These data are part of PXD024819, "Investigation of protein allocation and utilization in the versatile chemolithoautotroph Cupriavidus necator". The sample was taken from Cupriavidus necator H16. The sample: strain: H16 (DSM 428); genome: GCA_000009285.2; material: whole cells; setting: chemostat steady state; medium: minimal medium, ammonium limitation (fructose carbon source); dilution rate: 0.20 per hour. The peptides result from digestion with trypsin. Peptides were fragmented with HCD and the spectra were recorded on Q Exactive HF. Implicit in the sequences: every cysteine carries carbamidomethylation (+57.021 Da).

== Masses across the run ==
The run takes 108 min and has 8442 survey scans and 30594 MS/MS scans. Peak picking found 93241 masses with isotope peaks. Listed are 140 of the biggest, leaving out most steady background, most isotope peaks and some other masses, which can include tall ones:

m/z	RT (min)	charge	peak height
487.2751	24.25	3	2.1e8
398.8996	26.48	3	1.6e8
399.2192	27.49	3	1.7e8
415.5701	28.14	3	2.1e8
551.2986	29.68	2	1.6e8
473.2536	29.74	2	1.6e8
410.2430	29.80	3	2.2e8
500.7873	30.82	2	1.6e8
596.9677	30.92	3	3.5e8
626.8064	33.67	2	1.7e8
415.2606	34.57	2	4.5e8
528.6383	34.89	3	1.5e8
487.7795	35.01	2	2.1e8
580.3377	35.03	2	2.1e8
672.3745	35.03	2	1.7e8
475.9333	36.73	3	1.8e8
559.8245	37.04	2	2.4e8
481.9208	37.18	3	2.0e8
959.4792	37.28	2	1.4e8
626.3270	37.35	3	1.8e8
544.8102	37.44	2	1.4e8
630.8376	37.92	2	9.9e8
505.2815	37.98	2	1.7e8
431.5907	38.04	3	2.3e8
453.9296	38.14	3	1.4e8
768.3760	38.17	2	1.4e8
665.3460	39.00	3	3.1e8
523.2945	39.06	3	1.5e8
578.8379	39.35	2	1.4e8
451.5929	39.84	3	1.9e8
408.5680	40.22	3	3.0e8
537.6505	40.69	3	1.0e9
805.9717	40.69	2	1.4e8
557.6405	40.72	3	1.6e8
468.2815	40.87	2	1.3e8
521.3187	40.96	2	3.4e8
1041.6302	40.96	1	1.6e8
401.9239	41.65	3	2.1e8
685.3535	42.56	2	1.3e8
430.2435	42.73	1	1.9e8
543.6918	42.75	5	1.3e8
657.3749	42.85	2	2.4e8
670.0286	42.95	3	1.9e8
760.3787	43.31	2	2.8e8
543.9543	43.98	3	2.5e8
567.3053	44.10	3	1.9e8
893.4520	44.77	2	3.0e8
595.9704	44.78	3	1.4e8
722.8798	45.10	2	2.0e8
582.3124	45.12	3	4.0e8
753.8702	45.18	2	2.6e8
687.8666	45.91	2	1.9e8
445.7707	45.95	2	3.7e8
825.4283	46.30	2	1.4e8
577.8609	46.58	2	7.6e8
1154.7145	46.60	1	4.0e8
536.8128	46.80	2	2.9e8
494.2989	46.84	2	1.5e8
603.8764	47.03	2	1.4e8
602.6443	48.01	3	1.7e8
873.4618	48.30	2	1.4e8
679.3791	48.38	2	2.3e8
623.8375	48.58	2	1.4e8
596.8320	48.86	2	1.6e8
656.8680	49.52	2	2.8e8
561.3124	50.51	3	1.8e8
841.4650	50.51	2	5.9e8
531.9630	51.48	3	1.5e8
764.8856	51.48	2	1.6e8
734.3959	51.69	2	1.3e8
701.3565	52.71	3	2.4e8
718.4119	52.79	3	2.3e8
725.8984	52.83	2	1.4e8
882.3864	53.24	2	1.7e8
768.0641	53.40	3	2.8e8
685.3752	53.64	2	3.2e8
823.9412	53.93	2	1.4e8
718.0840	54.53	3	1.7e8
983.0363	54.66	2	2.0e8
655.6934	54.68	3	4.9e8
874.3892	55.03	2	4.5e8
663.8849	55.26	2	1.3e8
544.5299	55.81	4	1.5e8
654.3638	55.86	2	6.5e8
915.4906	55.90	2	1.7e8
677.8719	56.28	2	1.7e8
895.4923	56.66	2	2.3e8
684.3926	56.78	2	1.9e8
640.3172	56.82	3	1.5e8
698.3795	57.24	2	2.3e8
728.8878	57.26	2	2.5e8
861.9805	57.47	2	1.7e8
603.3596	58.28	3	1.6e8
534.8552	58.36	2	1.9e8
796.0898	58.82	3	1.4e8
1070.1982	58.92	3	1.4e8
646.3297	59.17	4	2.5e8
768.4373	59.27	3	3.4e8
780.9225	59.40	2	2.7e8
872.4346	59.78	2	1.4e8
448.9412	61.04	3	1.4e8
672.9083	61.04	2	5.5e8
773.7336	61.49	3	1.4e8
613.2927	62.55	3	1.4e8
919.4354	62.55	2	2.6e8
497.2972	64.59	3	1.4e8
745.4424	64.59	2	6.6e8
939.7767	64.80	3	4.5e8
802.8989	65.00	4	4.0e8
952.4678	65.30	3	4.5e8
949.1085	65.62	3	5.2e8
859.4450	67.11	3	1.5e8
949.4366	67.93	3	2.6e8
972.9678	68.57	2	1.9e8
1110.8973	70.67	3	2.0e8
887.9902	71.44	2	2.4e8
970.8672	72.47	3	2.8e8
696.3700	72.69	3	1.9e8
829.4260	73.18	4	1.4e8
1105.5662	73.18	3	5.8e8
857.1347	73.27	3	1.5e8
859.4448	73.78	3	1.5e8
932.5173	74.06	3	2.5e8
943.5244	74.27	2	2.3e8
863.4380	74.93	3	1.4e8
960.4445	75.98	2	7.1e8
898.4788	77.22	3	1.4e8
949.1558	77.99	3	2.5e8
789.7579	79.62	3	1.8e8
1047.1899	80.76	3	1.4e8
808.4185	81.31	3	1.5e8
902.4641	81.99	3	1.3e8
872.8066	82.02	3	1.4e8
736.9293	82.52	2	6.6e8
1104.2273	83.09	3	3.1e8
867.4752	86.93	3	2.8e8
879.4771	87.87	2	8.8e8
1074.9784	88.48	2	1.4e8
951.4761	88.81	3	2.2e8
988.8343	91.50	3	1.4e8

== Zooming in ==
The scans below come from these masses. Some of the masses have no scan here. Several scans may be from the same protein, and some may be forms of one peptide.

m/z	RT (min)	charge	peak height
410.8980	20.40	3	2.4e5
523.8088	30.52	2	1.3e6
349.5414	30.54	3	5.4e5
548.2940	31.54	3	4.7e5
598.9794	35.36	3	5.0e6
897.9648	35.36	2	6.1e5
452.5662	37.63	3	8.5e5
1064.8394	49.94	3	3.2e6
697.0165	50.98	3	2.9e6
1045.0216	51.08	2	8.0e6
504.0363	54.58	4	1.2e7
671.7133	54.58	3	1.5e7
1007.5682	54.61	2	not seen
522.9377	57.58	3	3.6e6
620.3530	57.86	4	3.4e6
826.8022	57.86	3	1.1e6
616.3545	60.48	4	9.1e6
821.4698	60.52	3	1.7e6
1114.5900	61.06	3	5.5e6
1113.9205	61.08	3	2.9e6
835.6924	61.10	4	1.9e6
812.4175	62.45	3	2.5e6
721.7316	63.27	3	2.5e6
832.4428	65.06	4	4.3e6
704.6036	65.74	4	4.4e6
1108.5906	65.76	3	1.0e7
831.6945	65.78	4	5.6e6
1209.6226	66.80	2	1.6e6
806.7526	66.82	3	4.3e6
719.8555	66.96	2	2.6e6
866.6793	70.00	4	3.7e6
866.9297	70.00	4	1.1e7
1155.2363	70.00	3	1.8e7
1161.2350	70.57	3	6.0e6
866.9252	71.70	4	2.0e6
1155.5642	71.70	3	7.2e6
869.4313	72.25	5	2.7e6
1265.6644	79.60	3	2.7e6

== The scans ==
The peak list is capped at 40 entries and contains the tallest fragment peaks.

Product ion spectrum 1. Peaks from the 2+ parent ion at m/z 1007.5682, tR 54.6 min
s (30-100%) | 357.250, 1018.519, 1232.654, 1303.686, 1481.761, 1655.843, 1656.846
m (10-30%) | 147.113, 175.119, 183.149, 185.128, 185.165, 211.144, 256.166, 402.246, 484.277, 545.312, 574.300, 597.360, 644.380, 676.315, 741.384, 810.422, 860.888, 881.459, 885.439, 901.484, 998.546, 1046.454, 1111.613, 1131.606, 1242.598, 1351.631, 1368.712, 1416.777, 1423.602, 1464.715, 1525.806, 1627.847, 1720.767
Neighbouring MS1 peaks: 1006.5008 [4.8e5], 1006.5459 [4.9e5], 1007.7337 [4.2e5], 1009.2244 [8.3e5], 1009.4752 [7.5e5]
ID: AIAIDLLATLHAHVGDLNR at M+1 (99%)
Protein: Putative translation initiation inhibitor (Endoribonuclease), YjgF-family (H16_A2660, Q0K8D1)
Matched peaks: 175.12 -> y1, 402.25 -> y3, 574.30 -> y5, 810.42 -> y7, 881.46 -> y8, 1018.52 -> y9, 1131.61 -> y10, 1232.65 -> y11, 1303.69 -> y12, 1416.78 -> y13, 185.13 -> b2, 256.17 -> b3, 484.28 -> b5, 597.36 -> b6, 1627.85 -> y15-NH3, 998.55 -> parent-NH3^2

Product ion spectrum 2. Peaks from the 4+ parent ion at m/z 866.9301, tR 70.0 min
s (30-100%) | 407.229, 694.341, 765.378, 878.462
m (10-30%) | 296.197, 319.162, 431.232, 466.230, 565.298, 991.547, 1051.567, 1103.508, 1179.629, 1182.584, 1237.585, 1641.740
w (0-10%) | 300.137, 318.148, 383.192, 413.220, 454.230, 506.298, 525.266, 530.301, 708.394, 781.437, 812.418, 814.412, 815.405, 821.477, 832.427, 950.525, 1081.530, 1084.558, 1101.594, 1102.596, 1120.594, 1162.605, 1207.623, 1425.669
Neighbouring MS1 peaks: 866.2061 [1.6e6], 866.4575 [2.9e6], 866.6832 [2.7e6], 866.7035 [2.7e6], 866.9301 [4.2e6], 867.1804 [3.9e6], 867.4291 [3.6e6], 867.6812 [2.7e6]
ID: VMSLVNSTPEFTEQHLVTN[Deamidated]GASELLAEVFGDK at M+1 (85%)
Protein: Putative translation initiation inhibitor (Endoribonuclease), YjgF-family (H16_A2660, Q0K8D1)
Matched peaks: 319.16 -> y3, 466.23 -> y4, 565.30 -> y5, 694.34 -> y6, 765.38 -> y7, 383.19 -> y7^2, 878.46 -> y8, 991.55 -> y9, 1120.59 -> y10, 1207.62 -> y11, 318.15 -> b3, 431.23 -> b4, 530.30 -> b5, 832.43 -> b8, 300.14 -> b3-H2O, 413.22 -> b4-H2O, 814.41 -> b8-H2O, 815.41 -> b8-NH3

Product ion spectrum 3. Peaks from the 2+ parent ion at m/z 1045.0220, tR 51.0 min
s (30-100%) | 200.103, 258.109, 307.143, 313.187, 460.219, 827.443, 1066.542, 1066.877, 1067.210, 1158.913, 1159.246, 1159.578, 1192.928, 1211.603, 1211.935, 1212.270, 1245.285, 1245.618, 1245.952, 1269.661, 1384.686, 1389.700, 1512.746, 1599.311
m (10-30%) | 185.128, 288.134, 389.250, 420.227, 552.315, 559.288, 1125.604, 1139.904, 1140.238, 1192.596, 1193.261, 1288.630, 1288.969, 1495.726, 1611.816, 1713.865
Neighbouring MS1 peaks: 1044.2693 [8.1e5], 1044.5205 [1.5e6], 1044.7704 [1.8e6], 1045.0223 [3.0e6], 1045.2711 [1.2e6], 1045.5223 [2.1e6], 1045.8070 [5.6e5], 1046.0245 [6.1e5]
ID: ASFATVQDGSGQIQFYITR (90%)
Protein: Lysine--tRNA ligase (lysS, Q0KCG3)
Matched peaks: 389.25 -> y3, 552.32 -> y4, 827.44 -> y6, 1125.60 -> y9, 1269.66 -> y11, 1384.69 -> y12, 1512.75 -> y13, 1611.82 -> y14, 1495.73 -> y13-NH3, 288.13 -> b3-H2O, 460.22 -> b5-H2O, 559.29 -> b6-H2O

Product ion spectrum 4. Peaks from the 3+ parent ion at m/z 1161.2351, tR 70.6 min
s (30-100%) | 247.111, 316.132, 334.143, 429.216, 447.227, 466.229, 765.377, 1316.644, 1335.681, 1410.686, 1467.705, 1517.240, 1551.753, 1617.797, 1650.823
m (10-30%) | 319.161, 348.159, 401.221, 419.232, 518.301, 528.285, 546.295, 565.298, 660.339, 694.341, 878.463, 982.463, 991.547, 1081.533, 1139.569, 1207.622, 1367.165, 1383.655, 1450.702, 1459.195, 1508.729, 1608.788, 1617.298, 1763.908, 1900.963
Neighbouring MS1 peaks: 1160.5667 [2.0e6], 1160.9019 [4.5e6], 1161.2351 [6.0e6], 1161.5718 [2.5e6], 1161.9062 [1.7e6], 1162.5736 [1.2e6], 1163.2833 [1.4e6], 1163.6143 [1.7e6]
ID: VM[Oxidation]SLVNSTPEFTEQHLVTN[Deamidated]GASELLAEVFGDK at M+2 (90%)
Protein: Putative translation initiation inhibitor (Endoribonuclease), YjgF-family (H16_A2660, Q0K8D1)
Matched peaks: 319.16 -> y3, 466.23 -> y4, 565.30 -> y5, 694.34 -> y6, 765.38 -> y7, 878.46 -> y8, 991.55 -> y9, 1207.62 -> y11, 1335.68 -> y13, 1450.70 -> y14, 1551.75 -> y15, 1650.82 -> y16, 1763.91 -> y17, 1900.96 -> y18, 1316.64 -> y24^2, 1367.17 -> y25^2, 1410.69 -> y26^2, 1467.71 -> y27^2, 1517.24 -> y28^2, 1617.30 -> y30^2, 247.11 -> b2, 334.14 -> b3, 447.23 -> b4, 546.30 -> b5, 660.34 -> b6, 1459.20 -> y27-NH3^2, 1508.73 -> y28-NH3^2, 1608.79 -> y30-NH3^2, 316.13 -> b3-H2O, 429.22 -> b4-H2O, 528.29 -> b5-H2O, 419.23 -> a4, 518.30 -> a5, 348.16 -> M[Oxidation]SL internal, 1617.80 -> y30^2 M+1

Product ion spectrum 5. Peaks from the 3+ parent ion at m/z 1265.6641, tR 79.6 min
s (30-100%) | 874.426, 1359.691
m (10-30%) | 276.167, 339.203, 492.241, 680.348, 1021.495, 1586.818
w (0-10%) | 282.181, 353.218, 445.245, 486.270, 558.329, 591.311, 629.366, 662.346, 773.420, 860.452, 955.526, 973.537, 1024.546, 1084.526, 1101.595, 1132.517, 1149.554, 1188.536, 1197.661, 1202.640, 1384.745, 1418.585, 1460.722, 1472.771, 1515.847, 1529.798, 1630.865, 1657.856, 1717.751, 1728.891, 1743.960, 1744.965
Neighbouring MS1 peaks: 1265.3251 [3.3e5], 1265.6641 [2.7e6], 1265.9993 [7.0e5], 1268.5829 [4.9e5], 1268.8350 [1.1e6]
ID: YLPALAGSSLGATSLLDLGTYAAGGLPLQFPDAVTDTR at M+2 (99%)
Protein: Beta-lactamase (ampC1, Q0K1N3)
Matched peaks: 276.17 -> y2, 492.24 -> y4, 591.31 -> y5, 662.35 -> y6, 874.43 -> y8, 1021.50 -> y9, 1149.55 -> y10, 1359.69 -> y12, 680.35 -> y12^2, 1472.77 -> y13, 1529.80 -> y14, 1586.82 -> y15, 1657.86 -> y16, 1728.89 -> y17, 445.25 -> b4, 558.33 -> b5, 629.37 -> b6, 773.42 -> b8, 860.45 -> b9, 973.54 -> b10, 1101.60 -> b12, 1202.64 -> b13, 1515.85 -> b16, 1630.87 -> b17, 1743.96 -> b18, 1132.52 -> y10-NH3, 955.53 -> b10-H2O, 1384.75 -> b15-H2O, 282.18 -> LPA internal, 339.20 -> PLQ internal, 353.22 -> PALA internal, 486.27 -> PLQF internal, 1744.97 -> b18 M+1

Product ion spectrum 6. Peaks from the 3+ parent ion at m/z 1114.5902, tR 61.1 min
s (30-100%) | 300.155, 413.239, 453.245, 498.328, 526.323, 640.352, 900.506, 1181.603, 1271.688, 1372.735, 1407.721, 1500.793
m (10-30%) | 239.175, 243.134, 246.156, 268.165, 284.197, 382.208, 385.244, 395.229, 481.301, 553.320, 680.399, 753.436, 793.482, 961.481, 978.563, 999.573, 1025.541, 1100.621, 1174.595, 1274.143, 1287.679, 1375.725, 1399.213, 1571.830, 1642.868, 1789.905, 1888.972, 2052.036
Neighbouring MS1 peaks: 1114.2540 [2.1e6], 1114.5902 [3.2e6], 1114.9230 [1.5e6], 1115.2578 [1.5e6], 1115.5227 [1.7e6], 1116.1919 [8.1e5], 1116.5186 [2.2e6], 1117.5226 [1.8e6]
ID: LGIELPAVNAPAAAYVM[Oxidation]AAQTGNTVFLSGHIAR at M+2 (99%)
Protein: Putative translation initiation inhibitor (Endoribonuclease), YjgF-family (H16_A2660, Q0K8D1)
Matched peaks: 246.16 -> y2, 553.32 -> y5, 640.35 -> y6, 753.44 -> y7, 900.51 -> y8, 999.57 -> y9, 1100.62 -> y10, 1271.69 -> y12, 1372.74 -> y13, 1500.79 -> y14, 1571.83 -> y15, 1642.87 -> y16, 1789.91 -> y17, 1888.97 -> y18, 2052.04 -> y19, 1181.60 -> y23^2, 1274.14 -> y25^2, 1407.72 -> y28^2, 284.20 -> b3, 413.24 -> b4, 526.32 -> b5, 793.48 -> b8, 978.56 -> b10, 1375.73 -> y28-CH4SO^2, 1399.21 -> y28-NH3^2, 395.23 -> b4-H2O, 385.24 -> a4, 498.33 -> a5, 243.13 -> IE internal, 268.17 -> PAV internal, 300.16 -> GIE internal, 382.21 -> PAVN internal, 453.25 -> PAVNA internal

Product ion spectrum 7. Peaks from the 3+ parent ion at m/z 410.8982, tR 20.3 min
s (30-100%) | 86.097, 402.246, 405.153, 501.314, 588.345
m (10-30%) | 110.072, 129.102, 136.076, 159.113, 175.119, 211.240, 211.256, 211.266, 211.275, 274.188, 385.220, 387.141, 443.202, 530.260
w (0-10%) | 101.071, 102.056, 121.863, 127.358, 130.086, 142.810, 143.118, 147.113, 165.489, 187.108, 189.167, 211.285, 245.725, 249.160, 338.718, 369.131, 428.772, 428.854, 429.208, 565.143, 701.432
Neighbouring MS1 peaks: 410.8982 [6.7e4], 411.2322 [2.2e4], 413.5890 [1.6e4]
ID: TNKGELSVQVR (99%)
Protein: Lysine--tRNA ligase (lysS, Q0KCG3)
Matched peaks: 175.12 -> y1, 274.19 -> y2, 402.25 -> y3, 501.31 -> y4, 588.35 -> y5, 701.43 -> y6, 530.26 -> b5, 385.22 -> y3-NH3, 159.11 -> SV-CO internal, 187.11 -> SV internal, 429.21 -> NKGE internal, 86.10 -> immonium L/I, 101.07 -> immonium Q, 102.06 -> immonium E

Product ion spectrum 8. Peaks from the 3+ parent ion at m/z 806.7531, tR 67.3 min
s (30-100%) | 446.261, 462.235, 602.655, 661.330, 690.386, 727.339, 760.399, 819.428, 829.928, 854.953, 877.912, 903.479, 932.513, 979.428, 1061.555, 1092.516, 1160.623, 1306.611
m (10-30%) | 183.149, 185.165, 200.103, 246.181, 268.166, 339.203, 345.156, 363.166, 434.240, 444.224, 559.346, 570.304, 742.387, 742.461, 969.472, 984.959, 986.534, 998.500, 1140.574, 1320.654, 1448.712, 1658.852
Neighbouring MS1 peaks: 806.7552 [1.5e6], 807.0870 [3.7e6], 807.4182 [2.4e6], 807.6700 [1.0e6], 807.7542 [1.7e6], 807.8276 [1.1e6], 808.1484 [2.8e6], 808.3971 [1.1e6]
ID: SAFGVAQVPLGACVEIEMIAEVK (99%)
Protein: Putative translation initiation inhibitor (Endoribonuclease), YjgF-family (H16_A2660, Q0K8D1)
Matched peaks: 246.18 -> y2, 446.26 -> y4, 559.35 -> y5, 690.39 -> y6, 819.43 -> y7, 932.51 -> y8, 1061.56 -> y9, 1160.62 -> y10, 1320.65 -> y11, 1448.71 -> y13, 1658.85 -> y15, 829.93 -> y15^2, 363.17 -> b4, 462.24 -> b5, 661.33 -> b7, 760.40 -> b8, 345.16 -> b4-H2O, 444.22 -> b5-H2O, 742.39 -> b8-H2O, 434.24 -> a5, 200.10 -> AQ internal, 268.17 -> PLG internal, 339.20 -> PLGA internal

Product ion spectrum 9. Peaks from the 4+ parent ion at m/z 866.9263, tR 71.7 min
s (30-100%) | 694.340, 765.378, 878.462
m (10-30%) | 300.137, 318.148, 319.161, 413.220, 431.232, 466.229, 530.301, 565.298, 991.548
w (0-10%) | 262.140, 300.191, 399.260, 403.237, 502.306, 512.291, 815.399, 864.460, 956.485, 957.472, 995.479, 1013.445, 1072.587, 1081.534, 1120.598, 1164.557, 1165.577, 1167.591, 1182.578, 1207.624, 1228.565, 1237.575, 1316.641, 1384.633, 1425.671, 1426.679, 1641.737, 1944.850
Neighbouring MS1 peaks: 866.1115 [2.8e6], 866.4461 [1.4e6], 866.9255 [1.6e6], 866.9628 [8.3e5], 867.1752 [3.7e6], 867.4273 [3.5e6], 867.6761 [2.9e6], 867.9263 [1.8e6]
ID: VMSLVN[Deamidated]STPEFTEQHLVTN[Deamidated]GASELLAEVFGDK (85%)
Protein: Putative translation initiation inhibitor (Endoribonuclease), YjgF-family (H16_A2660, Q0K8D1)
Matched peaks: 262.14 -> y2, 319.16 -> y3, 466.23 -> y4, 565.30 -> y5, 694.34 -> y6, 765.38 -> y7, 878.46 -> y8, 991.55 -> y9, 1120.60 -> y10, 1207.62 -> y11, 1316.64 -> y24^2, 318.15 -> b3, 431.23 -> b4, 530.30 -> b5, 957.47 -> b17^2, 1237.58 -> b23^2, 300.14 -> b3-H2O, 413.22 -> b4-H2O, 512.29 -> b5-H2O, 815.40 -> b8-H2O, 1228.57 -> b23-H2O^2, 403.24 -> a4, 502.31 -> a5, 300.19 -> SLV internal

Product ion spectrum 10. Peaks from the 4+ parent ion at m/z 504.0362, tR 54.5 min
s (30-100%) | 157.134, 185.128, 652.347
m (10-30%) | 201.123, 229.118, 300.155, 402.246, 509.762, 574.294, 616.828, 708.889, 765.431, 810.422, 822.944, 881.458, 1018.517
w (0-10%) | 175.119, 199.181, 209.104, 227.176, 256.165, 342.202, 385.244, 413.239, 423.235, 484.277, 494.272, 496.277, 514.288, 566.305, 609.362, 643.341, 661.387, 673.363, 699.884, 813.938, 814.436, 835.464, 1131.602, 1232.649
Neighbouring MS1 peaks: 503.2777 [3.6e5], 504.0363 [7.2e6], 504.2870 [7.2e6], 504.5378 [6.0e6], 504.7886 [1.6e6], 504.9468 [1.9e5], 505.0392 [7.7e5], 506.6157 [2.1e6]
ID: AIAIDLLATLHAHVGDLNR (99%)
Protein: Putative translation initiation inhibitor (Endoribonuclease), YjgF-family (H16_A2660, Q0K8D1)
Matched peaks: 175.12 -> y1, 402.25 -> y3, 574.29 -> y5, 673.36 -> y6, 810.42 -> y7, 881.46 -> y8, 1018.52 -> y9, 509.76 -> y9^2, 1131.60 -> y10, 566.31 -> y10^2, 1232.65 -> y11, 616.83 -> y11^2, 652.35 -> y12^2, 708.89 -> y13^2, 765.43 -> y14^2, 822.94 -> y15^2, 185.13 -> b2, 256.17 -> b3, 484.28 -> b5, 643.34 -> y12-H2O^2, 699.88 -> y13-H2O^2, 813.94 -> y15-H2O^2, 814.44 -> y15-NH3^2, 157.13 -> a2, 199.18 -> LL-CO internal, 201.12 -> ID-CO internal, 209.10 -> HA internal, 227.18 -> LL internal, 229.12 -> ID internal, 300.16 -> AID internal, 342.20 -> IDL internal, 413.24 -> IAID internal, 423.24 -> ATLH internal

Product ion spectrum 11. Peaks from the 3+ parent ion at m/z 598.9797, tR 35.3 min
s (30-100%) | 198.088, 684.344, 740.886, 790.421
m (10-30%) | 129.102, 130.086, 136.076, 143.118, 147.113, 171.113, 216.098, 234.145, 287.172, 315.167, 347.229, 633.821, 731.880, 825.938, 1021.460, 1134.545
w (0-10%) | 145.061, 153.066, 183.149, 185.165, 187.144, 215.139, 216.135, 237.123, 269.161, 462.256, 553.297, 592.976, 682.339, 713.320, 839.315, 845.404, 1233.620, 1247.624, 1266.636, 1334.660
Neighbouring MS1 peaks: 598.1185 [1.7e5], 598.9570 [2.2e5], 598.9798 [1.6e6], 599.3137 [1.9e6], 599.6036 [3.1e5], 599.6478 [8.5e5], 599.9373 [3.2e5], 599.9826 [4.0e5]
ID: GSAVLTYQDRELDLSK (99%)
Protein: Lysine--tRNA ligase (lysS, Q0KCG3)
Matched peaks: 147.11 -> y1, 234.15 -> y2, 347.23 -> y3, 462.26 -> y4, 1266.64 -> y10, 633.82 -> y10^2, 684.34 -> y11^2, 740.89 -> y12^2, 790.42 -> y13^2, 825.94 -> y14^2, 145.06 -> b2, 216.10 -> b3, 315.17 -> b4, 129.10 -> y1-H2O, 130.09 -> y1-NH3, 216.14 -> y2-H2O, 731.88 -> y12-H2O^2, 198.09 -> b3-H2O, 287.17 -> a4, 592.98 -> parent-H2O^3, 143.12 -> AV-CO internal, 171.11 -> AV internal, 187.14 -> LT-CO internal, 215.14 -> LT internal, 136.08 -> immonium Y

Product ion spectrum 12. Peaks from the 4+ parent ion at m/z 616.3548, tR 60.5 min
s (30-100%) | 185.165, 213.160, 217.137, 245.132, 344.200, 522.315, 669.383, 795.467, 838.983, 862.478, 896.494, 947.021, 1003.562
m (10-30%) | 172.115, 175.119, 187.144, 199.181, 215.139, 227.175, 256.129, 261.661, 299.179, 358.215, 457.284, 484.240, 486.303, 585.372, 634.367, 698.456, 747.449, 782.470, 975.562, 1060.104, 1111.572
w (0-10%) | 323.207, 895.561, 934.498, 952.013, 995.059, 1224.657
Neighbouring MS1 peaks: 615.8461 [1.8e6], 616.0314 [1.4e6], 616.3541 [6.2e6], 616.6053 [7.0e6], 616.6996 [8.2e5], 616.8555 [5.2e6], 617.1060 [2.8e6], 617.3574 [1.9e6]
ID: LVMLLTDSPNIRDVILFPHLR (99%)
Protein: Lysine--tRNA ligase (lysS, Q0KCG3)
Matched peaks: 175.12 -> y1, 522.32 -> y4, 261.66 -> y4^2, 669.38 -> y5, 782.47 -> y6, 795.47 -> y13^2, 838.98 -> y14^2, 896.49 -> y15^2, 947.02 -> y16^2, 1003.56 -> y17^2, 1060.10 -> y18^2, 213.16 -> b2, 344.20 -> b3, 457.28 -> b4, 185.17 -> a2, 187.14 -> LT-CO internal, 199.18 -> LL-CO internal, 215.14 -> LT internal, 217.14 -> ML-CO internal, 227.18 -> LL internal, 245.13 -> ML internal, 358.22 -> MLL internal

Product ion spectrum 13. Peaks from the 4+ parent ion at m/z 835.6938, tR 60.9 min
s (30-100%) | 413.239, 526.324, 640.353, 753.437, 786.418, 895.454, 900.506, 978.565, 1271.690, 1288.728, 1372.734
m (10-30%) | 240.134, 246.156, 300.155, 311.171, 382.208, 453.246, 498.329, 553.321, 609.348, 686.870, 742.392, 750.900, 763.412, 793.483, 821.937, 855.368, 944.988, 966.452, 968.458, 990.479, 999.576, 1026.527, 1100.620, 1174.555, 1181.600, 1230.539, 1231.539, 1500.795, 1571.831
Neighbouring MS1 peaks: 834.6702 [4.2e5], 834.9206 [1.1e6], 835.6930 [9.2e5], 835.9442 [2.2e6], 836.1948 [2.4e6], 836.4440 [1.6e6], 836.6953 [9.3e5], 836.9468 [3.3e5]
ID: LGIELPAVNAPAAAYVM[Oxidation]AAQTGNTVFLSGHIAR (99%)
Protein: Putative translation initiation inhibitor (Endoribonuclease), YjgF-family (H16_A2660, Q0K8D1)
Matched peaks: 246.16 -> y2, 553.32 -> y5, 640.35 -> y6, 753.44 -> y7, 900.51 -> y8, 999.58 -> y9, 1100.62 -> y10, 1271.69 -> y12, 1372.73 -> y13, 686.87 -> y13^2, 1500.80 -> y14, 750.90 -> y14^2, 1571.83 -> y15, 786.42 -> y15^2, 821.94 -> y16^2, 895.45 -> y17^2, 944.99 -> y18^2, 1026.53 -> y19^2, 1181.60 -> y23^2, 413.24 -> b4, 526.32 -> b5, 793.48 -> b8, 978.57 -> b10, 1288.73 -> b14, 742.39 -> y14-NH3^2, 498.33 -> a5, 240.13 -> APA internal, 300.16 -> GIE internal, 311.17 -> APAA internal, 382.21 -> PAVN internal, 453.25 -> PAVNA internal

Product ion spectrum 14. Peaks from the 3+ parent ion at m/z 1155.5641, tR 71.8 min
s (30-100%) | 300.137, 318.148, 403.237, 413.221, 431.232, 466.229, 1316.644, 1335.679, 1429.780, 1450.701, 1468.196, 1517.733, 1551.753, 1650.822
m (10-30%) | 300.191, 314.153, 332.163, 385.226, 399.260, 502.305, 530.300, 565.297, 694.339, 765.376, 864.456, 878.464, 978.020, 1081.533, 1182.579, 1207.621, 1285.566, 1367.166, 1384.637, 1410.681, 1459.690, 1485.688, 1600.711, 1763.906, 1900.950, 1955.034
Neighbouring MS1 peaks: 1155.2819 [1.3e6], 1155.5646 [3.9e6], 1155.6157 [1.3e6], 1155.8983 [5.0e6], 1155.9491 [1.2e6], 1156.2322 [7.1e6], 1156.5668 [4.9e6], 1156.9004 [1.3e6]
Same neutral mass as scan 9, in a different charge state and at about the same time. The peaks in common include scan 9's b5, y4, y5, y6, y7, y8, y11 and y24^2.
ID: VMSLVN[Deamidated]STPEFTEQHLVTN[Deamidated]GASELLAEVFGDK (98%)
Protein: Putative translation initiation inhibitor (Endoribonuclease), YjgF-family (H16_A2660, Q0K8D1)
Matched peaks: 466.23 -> y4, 565.30 -> y5, 694.34 -> y6, 765.38 -> y7, 878.46 -> y8, 1207.62 -> y11, 1335.68 -> y13, 1450.70 -> y14, 1551.75 -> y15, 1650.82 -> y16, 1763.91 -> y17, 1900.95 -> y18, 1316.64 -> y24^2, 1367.17 -> y25^2, 1410.68 -> y26^2, 1468.20 -> y27^2, 1517.73 -> y28^2, 318.15 -> b3, 431.23 -> b4, 530.30 -> b5, 1459.69 -> y27-NH3^2, 300.14 -> b3-H2O, 413.22 -> b4-H2O, 403.24 -> a4, 502.31 -> a5, 300.19 -> SLV internal, 314.15 -> MSL-H2O internal, 332.16 -> MSL internal

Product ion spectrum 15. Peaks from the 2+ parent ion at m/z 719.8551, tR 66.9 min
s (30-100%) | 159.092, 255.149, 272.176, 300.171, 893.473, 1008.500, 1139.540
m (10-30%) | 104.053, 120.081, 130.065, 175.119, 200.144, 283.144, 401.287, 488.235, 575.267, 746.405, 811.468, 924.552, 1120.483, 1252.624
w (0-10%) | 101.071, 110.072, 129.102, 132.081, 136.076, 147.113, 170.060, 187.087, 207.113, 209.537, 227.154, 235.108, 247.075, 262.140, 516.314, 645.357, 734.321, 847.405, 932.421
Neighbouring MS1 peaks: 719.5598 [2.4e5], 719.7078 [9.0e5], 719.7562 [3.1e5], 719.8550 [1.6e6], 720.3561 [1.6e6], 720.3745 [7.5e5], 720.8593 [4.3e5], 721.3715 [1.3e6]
ID: WLMDFTEDLIR (99%)
Protein: Lysine--tRNA ligase (lysS, Q0KCG3)
Matched peaks: 175.12 -> y1, 401.29 -> y3, 516.31 -> y4, 645.36 -> y5, 746.41 -> y6, 893.47 -> y7, 1008.50 -> y8, 1139.54 -> y9, 1252.62 -> y10, 300.17 -> b2, 272.18 -> a2, 247.08 -> MD internal, 104.05 -> immonium M, 120.08 -> immonium F, 159.09 -> immonium W

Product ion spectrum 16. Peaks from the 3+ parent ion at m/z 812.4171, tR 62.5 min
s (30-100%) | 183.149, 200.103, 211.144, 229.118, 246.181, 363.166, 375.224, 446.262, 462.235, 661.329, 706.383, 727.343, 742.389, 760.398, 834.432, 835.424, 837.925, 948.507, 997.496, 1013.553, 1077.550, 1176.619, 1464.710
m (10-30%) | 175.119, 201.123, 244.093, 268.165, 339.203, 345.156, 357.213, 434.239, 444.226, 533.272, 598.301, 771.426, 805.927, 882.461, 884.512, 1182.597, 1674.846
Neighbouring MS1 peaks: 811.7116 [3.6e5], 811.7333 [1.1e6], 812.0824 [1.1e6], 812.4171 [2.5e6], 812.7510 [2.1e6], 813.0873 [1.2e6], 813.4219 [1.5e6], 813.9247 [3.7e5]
ID: SAFGVAQVPLGACVEIEM[Oxidation]IAEVK at M+1 (99%)
Protein: Putative translation initiation inhibitor (Endoribonuclease), YjgF-family (H16_A2660, Q0K8D1)
Matched peaks: 246.18 -> y2, 375.22 -> y3, 446.26 -> y4, 706.38 -> y6, 835.42 -> y7, 948.51 -> y8, 1077.55 -> y9, 1176.62 -> y10, 1464.71 -> y13, 1674.85 -> y15, 837.93 -> y15^2, 363.17 -> b4, 462.24 -> b5, 533.27 -> b6, 661.33 -> b7, 760.40 -> b8, 357.21 -> y3-H2O, 771.43 -> y7-CH4SO, 884.51 -> y8-CH4SO, 1013.55 -> y9-CH4SO, 805.93 -> y15-CH4SO^2, 345.16 -> b4-H2O, 444.23 -> b5-H2O, 742.39 -> b8-H2O, 434.24 -> a5, 183.15 -> PL-CO internal, 200.10 -> AQ internal, 201.12 -> VE-CO internal, 211.14 -> PL internal, 229.12 -> VE internal, 268.17 -> PLG internal, 339.20 -> PLGA internal, 598.30 -> PLGACV internal

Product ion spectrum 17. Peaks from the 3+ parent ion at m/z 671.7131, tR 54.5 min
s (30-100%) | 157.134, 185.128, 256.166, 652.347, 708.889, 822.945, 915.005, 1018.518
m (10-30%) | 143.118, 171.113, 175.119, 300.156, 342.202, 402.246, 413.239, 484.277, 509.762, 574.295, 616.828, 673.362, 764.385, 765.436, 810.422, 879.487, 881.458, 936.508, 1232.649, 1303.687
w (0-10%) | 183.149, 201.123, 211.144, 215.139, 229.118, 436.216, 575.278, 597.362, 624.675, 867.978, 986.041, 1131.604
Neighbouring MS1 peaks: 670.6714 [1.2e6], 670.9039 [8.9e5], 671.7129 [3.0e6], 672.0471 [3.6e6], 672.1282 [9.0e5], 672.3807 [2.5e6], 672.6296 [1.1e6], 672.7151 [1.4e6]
The same neutral mass as scan 10, at another charge and at about the same time. The peaks in common include scan 10's y9^2, y10, y11, y11^2, y12^2, y13^2, y14^2 and y15^2.
ID: AIAIDLLATLHAHVGDLNR (99%)
Protein: Putative translation initiation inhibitor (Endoribonuclease), YjgF-family (H16_A2660, Q0K8D1)
Matched peaks: 175.12 -> y1, 402.25 -> y3, 574.30 -> y5, 673.36 -> y6, 810.42 -> y7, 881.46 -> y8, 1018.52 -> y9, 509.76 -> y9^2, 1131.60 -> y10, 1232.65 -> y11, 616.83 -> y11^2, 1303.69 -> y12, 652.35 -> y12^2, 708.89 -> y13^2, 765.44 -> y14^2, 822.95 -> y15^2, 879.49 -> y16^2, 915.01 -> y17^2, 185.13 -> b2, 256.17 -> b3, 484.28 -> b5, 597.36 -> b6, 157.13 -> a2, 201.12 -> ID-CO internal, 215.14 -> TL internal, 229.12 -> ID internal, 300.16 -> AID internal, 342.20 -> IDL internal, 413.24 -> IAID internal

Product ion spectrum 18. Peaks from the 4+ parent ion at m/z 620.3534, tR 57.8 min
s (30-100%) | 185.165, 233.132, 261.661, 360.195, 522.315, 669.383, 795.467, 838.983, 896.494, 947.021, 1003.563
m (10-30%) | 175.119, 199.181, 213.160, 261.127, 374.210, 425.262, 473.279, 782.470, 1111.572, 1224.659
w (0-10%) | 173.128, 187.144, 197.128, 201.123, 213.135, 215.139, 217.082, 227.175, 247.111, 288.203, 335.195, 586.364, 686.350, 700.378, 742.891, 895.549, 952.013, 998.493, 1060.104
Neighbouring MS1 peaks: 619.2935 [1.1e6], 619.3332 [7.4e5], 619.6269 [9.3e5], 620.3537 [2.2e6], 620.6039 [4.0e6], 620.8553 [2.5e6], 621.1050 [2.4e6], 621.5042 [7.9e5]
Compared with scan 12, the neutral mass is about 15.99 Da heavier. Recurring here: that scan's y5, y6, y13^2, y14^2, y15^2, y16^2, y17^2 and y18^2. Shifted by that mass: scan 12's b3 to 360.20, b4 to 473.28.
ID: LVM[Oxidation]LLTDSPNIRDVILFPHLR (99%)
Protein: Lysine--tRNA ligase (lysS, Q0KCG3)
Matched peaks: 175.12 -> y1, 288.20 -> y2, 425.26 -> y3, 213.14 -> y3^2, 522.32 -> y4, 261.66 -> y4^2, 669.38 -> y5, 335.20 -> y5^2, 782.47 -> y6, 895.55 -> y7, 795.47 -> y13^2, 838.98 -> y14^2, 896.49 -> y15^2, 947.02 -> y16^2, 1003.56 -> y17^2, 1060.10 -> y18^2, 213.16 -> b2, 360.20 -> b3, 473.28 -> b4, 586.36 -> b5, 742.89 -> b13^2, 185.17 -> a2, 187.14 -> LT-CO internal, 197.13 -> LT-H2O internal, 199.18 -> LL-CO internal, 215.14 -> LT internal, 217.08 -> TD internal, 227.18 -> LL internal, 233.13 -> M[Oxidation]L-CO internal, 247.11 -> VM[Oxidation] internal, 261.13 -> M[Oxidation]L internal, 374.21 -> M[Oxidation]LL internal

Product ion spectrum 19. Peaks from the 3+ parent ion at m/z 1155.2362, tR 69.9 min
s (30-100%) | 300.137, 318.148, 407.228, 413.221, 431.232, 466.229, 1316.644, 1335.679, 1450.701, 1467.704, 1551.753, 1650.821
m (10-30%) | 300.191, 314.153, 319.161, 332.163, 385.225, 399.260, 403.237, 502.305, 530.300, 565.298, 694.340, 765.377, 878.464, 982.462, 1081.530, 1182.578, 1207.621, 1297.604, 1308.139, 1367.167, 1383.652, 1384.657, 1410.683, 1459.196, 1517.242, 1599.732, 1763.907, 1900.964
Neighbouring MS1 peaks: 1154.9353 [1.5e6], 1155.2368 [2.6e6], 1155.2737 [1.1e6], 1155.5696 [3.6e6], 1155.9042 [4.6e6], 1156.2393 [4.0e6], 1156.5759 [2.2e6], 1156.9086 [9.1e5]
Compared with scan 14, the neutral mass is about 0.98 Da lighter. Shared peaks include that scan's y14, y15, y16, y17, y18, y24^2, y25^2 and y26^2. Shifted by that mass, divided by the ion's charge: that scan's y27^2 to 1467.70, y28^2 to 1517.24.
ID: VMSLVNSTPEFTEQHLVTN[Deamidated]GASELLAEVFGDK (99%)
Protein: Putative translation initiation inhibitor (Endoribonuclease), YjgF-family (H16_A2660, Q0K8D1)
Matched peaks: 319.16 -> y3, 466.23 -> y4, 565.30 -> y5, 694.34 -> y6, 765.38 -> y7, 878.46 -> y8, 1207.62 -> y11, 1335.68 -> y13, 1450.70 -> y14, 1551.75 -> y15, 1650.82 -> y16, 1763.91 -> y17, 1900.96 -> y18, 1316.64 -> y24^2, 1367.17 -> y25^2, 1410.68 -> y26^2, 1467.70 -> y27^2, 1517.24 -> y28^2, 318.15 -> b3, 431.23 -> b4, 530.30 -> b5, 1308.14 -> y24-NH3^2, 1459.20 -> y27-NH3^2, 300.14 -> b3-H2O, 413.22 -> b4-H2O, 403.24 -> a4, 502.31 -> a5, 300.19 -> SLV internal, 314.15 -> MSL-H2O internal, 332.16 -> MSL internal

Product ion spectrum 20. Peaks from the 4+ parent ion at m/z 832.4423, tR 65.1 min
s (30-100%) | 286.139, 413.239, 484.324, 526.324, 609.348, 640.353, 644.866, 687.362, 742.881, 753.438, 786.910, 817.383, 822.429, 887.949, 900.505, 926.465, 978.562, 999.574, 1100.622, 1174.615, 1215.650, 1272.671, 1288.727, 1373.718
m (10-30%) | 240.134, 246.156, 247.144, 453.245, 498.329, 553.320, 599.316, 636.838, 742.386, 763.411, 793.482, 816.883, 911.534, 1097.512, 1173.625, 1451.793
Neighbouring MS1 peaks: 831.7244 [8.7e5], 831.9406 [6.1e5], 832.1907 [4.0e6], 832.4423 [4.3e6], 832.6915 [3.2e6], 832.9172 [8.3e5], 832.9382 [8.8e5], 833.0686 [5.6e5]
ID: LGIELPAVNAPAAAYVMAAQTGN[Deamidated]TVFLSGHIAR at M+2 (90%)
Protein: Putative translation initiation inhibitor (Endoribonuclease), YjgF-family (H16_A2660, Q0K8D1)
Matched peaks: 246.16 -> y2, 553.32 -> y5, 640.35 -> y6, 753.44 -> y7, 900.51 -> y8, 999.57 -> y9, 1100.62 -> y10, 1215.65 -> y11, 1272.67 -> y12, 636.84 -> y12^2, 1373.72 -> y13, 687.36 -> y13^2, 786.91 -> y15^2, 822.43 -> y16^2, 887.95 -> y17^2, 413.24 -> b4, 526.32 -> b5, 793.48 -> b8, 978.56 -> b10, 1288.73 -> b14, 1451.79 -> b15, 742.39 -> y14-H2O^2, 742.88 -> y14-NH3^2, 498.33 -> a5, 240.13 -> APA internal, 247.14 -> VF internal, 453.25 -> PAVNA internal

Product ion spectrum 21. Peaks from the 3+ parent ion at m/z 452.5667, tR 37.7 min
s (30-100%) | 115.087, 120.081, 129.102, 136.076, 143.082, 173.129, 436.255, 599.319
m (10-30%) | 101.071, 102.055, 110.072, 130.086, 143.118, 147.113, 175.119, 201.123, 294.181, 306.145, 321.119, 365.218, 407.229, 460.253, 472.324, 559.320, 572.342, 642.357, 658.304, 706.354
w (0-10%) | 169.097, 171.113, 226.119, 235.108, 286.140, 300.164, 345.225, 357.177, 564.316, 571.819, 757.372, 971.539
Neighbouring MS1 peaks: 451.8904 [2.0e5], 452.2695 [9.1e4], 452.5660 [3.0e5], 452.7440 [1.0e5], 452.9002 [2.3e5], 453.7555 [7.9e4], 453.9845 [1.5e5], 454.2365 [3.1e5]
ID: DKVGEEVYAAFK (99%)
Protein: Lysine--tRNA ligase (lysS, Q0KCG3)
Matched peaks: 147.11 -> y1, 294.18 -> y2, 365.22 -> y3, 436.26 -> y4, 599.32 -> y5, 300.16 -> y5^2, 658.30 -> b6, 757.37 -> b7, 129.10 -> y1-H2O, 130.09 -> y1-NH3, 226.12 -> b2-H2O, 286.14 -> VGE internal, 306.15 -> YAA internal, 102.06 -> immonium E, 120.08 -> immonium F, 136.08 -> immonium Y

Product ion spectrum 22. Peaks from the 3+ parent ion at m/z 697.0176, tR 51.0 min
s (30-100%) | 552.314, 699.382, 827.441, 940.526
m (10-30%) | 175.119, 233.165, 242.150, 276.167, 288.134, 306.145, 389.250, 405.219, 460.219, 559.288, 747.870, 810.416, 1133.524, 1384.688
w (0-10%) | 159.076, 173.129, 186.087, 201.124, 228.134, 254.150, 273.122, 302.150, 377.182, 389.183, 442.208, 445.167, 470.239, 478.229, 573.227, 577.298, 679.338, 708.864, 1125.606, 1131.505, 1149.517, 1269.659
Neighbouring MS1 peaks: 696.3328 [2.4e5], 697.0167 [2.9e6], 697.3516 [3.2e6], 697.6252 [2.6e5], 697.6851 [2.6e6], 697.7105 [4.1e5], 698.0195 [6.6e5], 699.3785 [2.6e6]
The same neutral mass as scan 3, at another charge and at about the same time. The peaks in common include that scan's y3, y4, y6, y9, y11 and y12.
ID: ASFATVQDGSGQIQFYITR (99%)
Protein: Lysine--tRNA ligase (lysS, Q0KCG3)
Matched peaks: 175.12 -> y1, 276.17 -> y2, 389.25 -> y3, 552.31 -> y4, 699.38 -> y5, 827.44 -> y6, 940.53 -> y7, 1125.61 -> y9, 1269.66 -> y11, 1384.69 -> y12, 159.08 -> b2, 306.15 -> b3, 377.18 -> b4, 478.23 -> b5, 577.30 -> b6, 1149.52 -> b12, 810.42 -> y6-NH3, 405.22 -> y6-H2O^2, 747.87 -> y13-H2O^2, 288.13 -> b3-H2O, 460.22 -> b5-H2O, 559.29 -> b6-H2O, 1131.51 -> b12-H2O, 173.13 -> TV-CO internal, 186.09 -> GQ internal, 201.12 -> TV internal, 228.13 -> VQ internal, 242.15 -> QI internal, 273.12 -> SGQ internal

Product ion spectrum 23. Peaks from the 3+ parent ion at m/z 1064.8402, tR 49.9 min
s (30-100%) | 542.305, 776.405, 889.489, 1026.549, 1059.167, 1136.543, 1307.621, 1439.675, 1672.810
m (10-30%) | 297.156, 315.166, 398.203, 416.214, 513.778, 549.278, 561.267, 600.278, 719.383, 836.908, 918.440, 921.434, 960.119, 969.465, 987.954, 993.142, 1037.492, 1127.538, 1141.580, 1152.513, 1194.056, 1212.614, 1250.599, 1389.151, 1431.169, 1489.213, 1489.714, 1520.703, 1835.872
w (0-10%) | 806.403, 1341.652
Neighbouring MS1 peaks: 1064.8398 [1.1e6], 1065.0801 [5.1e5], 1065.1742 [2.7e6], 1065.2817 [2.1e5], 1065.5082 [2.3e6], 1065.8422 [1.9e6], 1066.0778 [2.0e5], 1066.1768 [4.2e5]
ID: unidentified

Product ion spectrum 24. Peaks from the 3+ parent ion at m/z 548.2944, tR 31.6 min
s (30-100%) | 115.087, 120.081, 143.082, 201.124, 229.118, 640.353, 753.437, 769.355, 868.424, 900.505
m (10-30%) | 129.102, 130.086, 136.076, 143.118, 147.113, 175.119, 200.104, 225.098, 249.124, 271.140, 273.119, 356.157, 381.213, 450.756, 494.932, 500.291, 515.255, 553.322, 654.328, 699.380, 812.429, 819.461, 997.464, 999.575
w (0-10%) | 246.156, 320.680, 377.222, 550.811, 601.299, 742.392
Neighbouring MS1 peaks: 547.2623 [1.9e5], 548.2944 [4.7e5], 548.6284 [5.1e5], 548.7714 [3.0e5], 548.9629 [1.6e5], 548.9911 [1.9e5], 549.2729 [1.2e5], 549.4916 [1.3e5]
Compared with scan 13, this peptide measures about 1696.88 Da lighter. Shared peaks include that scan's y2, y5, y6, y7, y8 and y9.
ID: AAQTGNTVFLSGHIAR (99%)
Protein: Putative translation initiation inhibitor (Endoribonuclease), YjgF-family (H16_A2660, Q0K8D1)
Matched peaks: 175.12 -> y1, 246.16 -> y2, 553.32 -> y5, 640.35 -> y6, 320.68 -> y6^2, 753.44 -> y7, 377.22 -> y7^2, 900.51 -> y8, 450.76 -> y8^2, 999.58 -> y9, 500.29 -> y9^2, 550.81 -> y10^2, 143.08 -> b2, 271.14 -> b3, 742.39 -> y14-NH3^2, 115.09 -> a2, 200.10 -> AQ internal, 201.12 -> TV internal, 273.12 -> TGN internal, 120.08 -> immonium F

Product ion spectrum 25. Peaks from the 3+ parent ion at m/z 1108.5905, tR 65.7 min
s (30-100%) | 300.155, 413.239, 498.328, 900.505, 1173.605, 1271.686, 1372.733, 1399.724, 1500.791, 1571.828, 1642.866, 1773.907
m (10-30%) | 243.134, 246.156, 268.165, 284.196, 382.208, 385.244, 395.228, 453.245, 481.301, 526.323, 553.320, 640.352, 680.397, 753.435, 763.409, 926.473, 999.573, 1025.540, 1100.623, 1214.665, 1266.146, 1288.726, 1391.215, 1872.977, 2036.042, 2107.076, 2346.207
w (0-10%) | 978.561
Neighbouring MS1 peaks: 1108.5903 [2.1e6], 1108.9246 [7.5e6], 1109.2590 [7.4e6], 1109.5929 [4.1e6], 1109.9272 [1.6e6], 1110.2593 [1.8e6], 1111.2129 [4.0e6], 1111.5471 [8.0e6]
Relative to scan 13, this peptide measures about 16.00 Da lighter. Shared peaks include scan 13's y7, y8, y9, y10, y12, y13, y14 and y15. Moved by the same mass, divided by the ion's charge: scan 13's y23^2 to 1173.61.
ID: LGIELPAVNAPAAAYVMAAQTGNTVFLSGHIAR (99%)
Protein: Putative translation initiation inhibitor (Endoribonuclease), YjgF-family (H16_A2660, Q0K8D1)
Matched peaks: 246.16 -> y2, 553.32 -> y5, 640.35 -> y6, 753.44 -> y7, 900.51 -> y8, 999.57 -> y9, 1100.62 -> y10, 1214.67 -> y11, 1271.69 -> y12, 1372.73 -> y13, 1500.79 -> y14, 1571.83 -> y15, 1642.87 -> y16, 1773.91 -> y17, 1872.98 -> y18, 2036.04 -> y19, 2107.08 -> y20, 2346.21 -> y23, 1173.61 -> y23^2, 1266.15 -> y25^2, 1399.72 -> y28^2, 284.20 -> b3, 413.24 -> b4, 526.32 -> b5, 978.56 -> b10, 1288.73 -> b14, 1391.22 -> y28-NH3^2, 395.23 -> b4-H2O, 385.24 -> a4, 498.33 -> a5, 243.13 -> IE internal, 268.17 -> PAV internal, 300.16 -> GIE internal, 382.21 -> PAVN internal, 453.25 -> PAVNA internal

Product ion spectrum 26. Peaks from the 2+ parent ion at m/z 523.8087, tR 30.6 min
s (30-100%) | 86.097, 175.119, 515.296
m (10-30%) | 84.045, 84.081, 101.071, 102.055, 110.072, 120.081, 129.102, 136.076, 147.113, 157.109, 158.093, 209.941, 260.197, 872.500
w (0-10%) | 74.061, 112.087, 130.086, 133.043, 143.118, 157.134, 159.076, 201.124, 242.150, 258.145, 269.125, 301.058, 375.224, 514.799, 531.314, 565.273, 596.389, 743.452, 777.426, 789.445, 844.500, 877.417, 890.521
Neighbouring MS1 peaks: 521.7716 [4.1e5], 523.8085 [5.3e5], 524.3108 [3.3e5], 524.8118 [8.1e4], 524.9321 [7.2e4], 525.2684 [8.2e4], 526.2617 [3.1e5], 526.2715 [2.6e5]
ID: RLIVGGFER (99%)
Protein: Lysine--tRNA ligase (lysS, Q0KCG3)
Matched peaks: 175.12 -> y1, 565.27 -> y5, 777.43 -> y7, 596.39 -> b6, 743.45 -> b7, 872.50 -> b8, 157.11 -> y1-H2O, 158.09 -> y1-NH3, 844.50 -> a8, 514.80 -> parent-H2O^2, 515.30 -> parent-NH3^2, 84.05 -> immonium E-H2O, 86.10 -> immonium L/I, 102.06 -> immonium E, 112.09 -> immonium R-NH3, 120.08 -> immonium F

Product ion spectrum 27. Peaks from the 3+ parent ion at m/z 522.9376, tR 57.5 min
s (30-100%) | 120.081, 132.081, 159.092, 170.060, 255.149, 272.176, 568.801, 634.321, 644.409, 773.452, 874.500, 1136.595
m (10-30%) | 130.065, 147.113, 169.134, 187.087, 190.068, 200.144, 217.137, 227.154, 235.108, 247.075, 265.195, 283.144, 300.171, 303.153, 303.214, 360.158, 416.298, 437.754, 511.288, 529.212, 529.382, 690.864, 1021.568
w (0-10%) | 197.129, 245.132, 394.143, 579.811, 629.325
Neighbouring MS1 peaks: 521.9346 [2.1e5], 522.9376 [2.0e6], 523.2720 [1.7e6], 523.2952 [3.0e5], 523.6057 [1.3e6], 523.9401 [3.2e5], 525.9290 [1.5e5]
Compared with scan 15, this peptide measures about 128.10 Da heavier. Recurring here: that scan's b2. Moved by the same mass: scan 15's y1 to 303.21 (y2 here), y3 to 529.38 (y4 here), y4 to 644.41 (y5 here), y5 to 773.45 (y6 here), y6 to 874.50 (y7 here).
ID: WLMDFTEDLIRK (99%)
Protein: Lysine--tRNA ligase (lysS, Q0KCG3)
Matched peaks: 147.11 -> y1, 303.21 -> y2, 416.30 -> y3, 529.38 -> y4, 265.20 -> y4^2, 644.41 -> y5, 773.45 -> y6, 874.50 -> y7, 437.75 -> y7^2, 1021.57 -> y8, 511.29 -> y8^2, 1136.60 -> y9, 568.80 -> y9^2, 634.32 -> y10^2, 690.86 -> y11^2, 300.17 -> b2, 272.18 -> a2, 217.14 -> LM-CO internal, 245.13 -> LM internal, 247.08 -> MD internal, 360.16 -> LMD internal, 394.14 -> MDF internal, 120.08 -> immonium F, 159.09 -> immonium W

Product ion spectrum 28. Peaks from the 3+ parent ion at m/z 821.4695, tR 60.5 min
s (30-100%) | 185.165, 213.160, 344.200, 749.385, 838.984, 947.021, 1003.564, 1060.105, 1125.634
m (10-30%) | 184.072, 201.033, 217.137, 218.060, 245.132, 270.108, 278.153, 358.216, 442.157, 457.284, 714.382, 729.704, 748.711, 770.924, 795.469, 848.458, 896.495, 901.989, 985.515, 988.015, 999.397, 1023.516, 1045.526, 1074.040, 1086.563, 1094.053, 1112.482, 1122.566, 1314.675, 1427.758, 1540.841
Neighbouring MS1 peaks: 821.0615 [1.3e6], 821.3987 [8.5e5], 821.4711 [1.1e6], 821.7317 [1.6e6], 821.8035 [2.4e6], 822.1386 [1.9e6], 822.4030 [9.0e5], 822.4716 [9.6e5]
The same neutral mass as scan 12, at another charge and at about the same time. Shared peaks include that scan's b3, b4, y13^2, y14^2, y15^2, y16^2, y17^2 and y18^2.
ID: LVMLLTDSPNIRDVILFPHLR (90%)
Protein: Lysine--tRNA ligase (lysS, Q0KCG3)
Matched peaks: 795.47 -> y13^2, 838.98 -> y14^2, 896.50 -> y15^2, 947.02 -> y16^2, 1003.56 -> y17^2, 1060.11 -> y18^2, 1125.63 -> y19^2, 213.16 -> b2, 344.20 -> b3, 457.28 -> b4, 185.17 -> a2, 217.14 -> ML-CO internal, 245.13 -> ML internal, 358.22 -> MLL internal

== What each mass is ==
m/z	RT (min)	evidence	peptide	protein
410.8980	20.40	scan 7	TNKGELSVQVR	lysS
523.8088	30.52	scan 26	RLIVGGFER	lysS
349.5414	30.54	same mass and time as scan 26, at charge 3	RLIVGGFER	lysS
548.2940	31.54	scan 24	AAQTGNTVFLSGHIAR	Putative translation initiation inhibitor (Endoribonuclease), YjgF-family (Q0K8D1)
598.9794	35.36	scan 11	GSAVLTYQDRELDLSK	lysS
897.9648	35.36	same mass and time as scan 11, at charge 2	GSAVLTYQDRELDLSK	lysS
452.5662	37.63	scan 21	DKVGEEVYAAFK	lysS
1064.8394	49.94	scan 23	unassigned	-
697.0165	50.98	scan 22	ASFATVQDGSGQIQFYITR	lysS
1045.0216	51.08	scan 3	ASFATVQDGSGQIQFYITR	lysS
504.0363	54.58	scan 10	AIAIDLLATLHAHVGDLNR	Putative translation initiation inhibitor (Endoribonuclease), YjgF-family (Q0K8D1)
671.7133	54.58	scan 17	AIAIDLLATLHAHVGDLNR	Putative translation initiation inhibitor (Endoribonuclease), YjgF-family (Q0K8D1)
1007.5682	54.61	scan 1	AIAIDLLATLHAHVGDLNR at M+1	Putative translation initiation inhibitor (Endoribonuclease), YjgF-family (Q0K8D1)
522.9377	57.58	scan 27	WLMDFTEDLIRK	lysS
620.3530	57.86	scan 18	LVM[Oxidation]LLTDSPNIRDVILFPHLR	lysS
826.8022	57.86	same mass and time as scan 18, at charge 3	LVM[Oxidation]LLTDSPNIRDVILFPHLR	lysS
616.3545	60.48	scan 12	LVMLLTDSPNIRDVILFPHLR	lysS
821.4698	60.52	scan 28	LVMLLTDSPNIRDVILFPHLR	lysS
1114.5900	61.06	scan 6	LGIELPAVNAPAAAYVM[Oxidation]AAQTGNTVFLSGHIAR at M+2	Putative translation initiation inhibitor (Endoribonuclease), YjgF-family (Q0K8D1)
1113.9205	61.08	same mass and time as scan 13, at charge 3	LGIELPAVNAPAAAYVM[Oxidation]AAQTGNTVFLSGHIAR	Putative translation initiation inhibitor (Endoribonuclease), YjgF-family (Q0K8D1)
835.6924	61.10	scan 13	LGIELPAVNAPAAAYVM[Oxidation]AAQTGNTVFLSGHIAR	Putative translation initiation inhibitor (Endoribonuclease), YjgF-family (Q0K8D1)
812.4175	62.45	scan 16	SAFGVAQVPLGACVEIEM[Oxidation]IAEVK at M+1	Putative translation initiation inhibitor (Endoribonuclease), YjgF-family (Q0K8D1)
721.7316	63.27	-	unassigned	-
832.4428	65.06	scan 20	LGIELPAVNAPAAAYVMAAQTGN[Deamidated]TVFLSGHIAR at M+2	Putative translation initiation inhibitor (Endoribonuclease), YjgF-family (Q0K8D1)
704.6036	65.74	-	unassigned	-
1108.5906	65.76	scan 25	LGIELPAVNAPAAAYVMAAQTGNTVFLSGHIAR	Putative translation initiation inhibitor (Endoribonuclease), YjgF-family (Q0K8D1)
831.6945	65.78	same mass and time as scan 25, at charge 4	LGIELPAVNAPAAAYVMAAQTGNTVFLSGHIAR	Putative translation initiation inhibitor (Endoribonuclease), YjgF-family (Q0K8D1)
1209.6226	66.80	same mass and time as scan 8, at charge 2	SAFGVAQVPLGACVEIEMIAEVK	Putative translation initiation inhibitor (Endoribonuclease), YjgF-family (Q0K8D1)
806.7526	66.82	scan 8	SAFGVAQVPLGACVEIEMIAEVK	Putative translation initiation inhibitor (Endoribonuclease), YjgF-family (Q0K8D1)
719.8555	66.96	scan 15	WLMDFTEDLIR	lysS
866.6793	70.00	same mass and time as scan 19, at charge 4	VMSLVNSTPEFTEQHLVTN[Deamidated]GASELLAEVFGDK	Putative translation initiation inhibitor (Endoribonuclease), YjgF-family (Q0K8D1)
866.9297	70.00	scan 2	VMSLVNSTPEFTEQHLVTN[Deamidated]GASELLAEVFGDK at M+1	Putative translation initiation inhibitor (Endoribonuclease), YjgF-family (Q0K8D1)
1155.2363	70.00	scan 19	VMSLVNSTPEFTEQHLVTN[Deamidated]GASELLAEVFGDK	Putative translation initiation inhibitor (Endoribonuclease), YjgF-family (Q0K8D1)
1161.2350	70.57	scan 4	VM[Oxidation]SLVNSTPEFTEQHLVTN[Deamidated]GASELLAEVFGDK at M+2	Putative translation initiation inhibitor (Endoribonuclease), YjgF-family (Q0K8D1)
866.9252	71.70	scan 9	VMSLVN[Deamidated]STPEFTEQHLVTN[Deamidated]GASELLAEVFGDK	Putative translation initiation inhibitor (Endoribonuclease), YjgF-family (Q0K8D1)
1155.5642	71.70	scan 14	VMSLVN[Deamidated]STPEFTEQHLVTN[Deamidated]GASELLAEVFGDK	Putative translation initiation inhibitor (Endoribonuclease), YjgF-family (Q0K8D1)
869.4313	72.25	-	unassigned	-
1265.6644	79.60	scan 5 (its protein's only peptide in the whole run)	YLPALAGSSLGATSLLDLGTYAAGGLPLQFPDAVTDTR at M+2	ampC1 (rests on one peptide)

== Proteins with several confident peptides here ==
- Scans 1, 2, 4, 6, 8, 9, 10, 13, 14, 16, 17, 19, 20, 24 and 25: 5 peptides of Putative translation initiation inhibitor (Endoribonuclease), YjgF-family (H16_A2660, Q0K8D1). These scans cover residues 10-42, 67-85, 92-123 and 129-151 of its 153 residues.
- Scans 3, 7, 11, 12, 15, 18, 21, 22, 26, 27 and 28: 8 peptides of Lysine--tRNA ligase (lysS, Q0KCG3). These scans cover residues 89-119, 136-146, 251-259, 294-305, 312-327 and 491-511 of its 514 residues.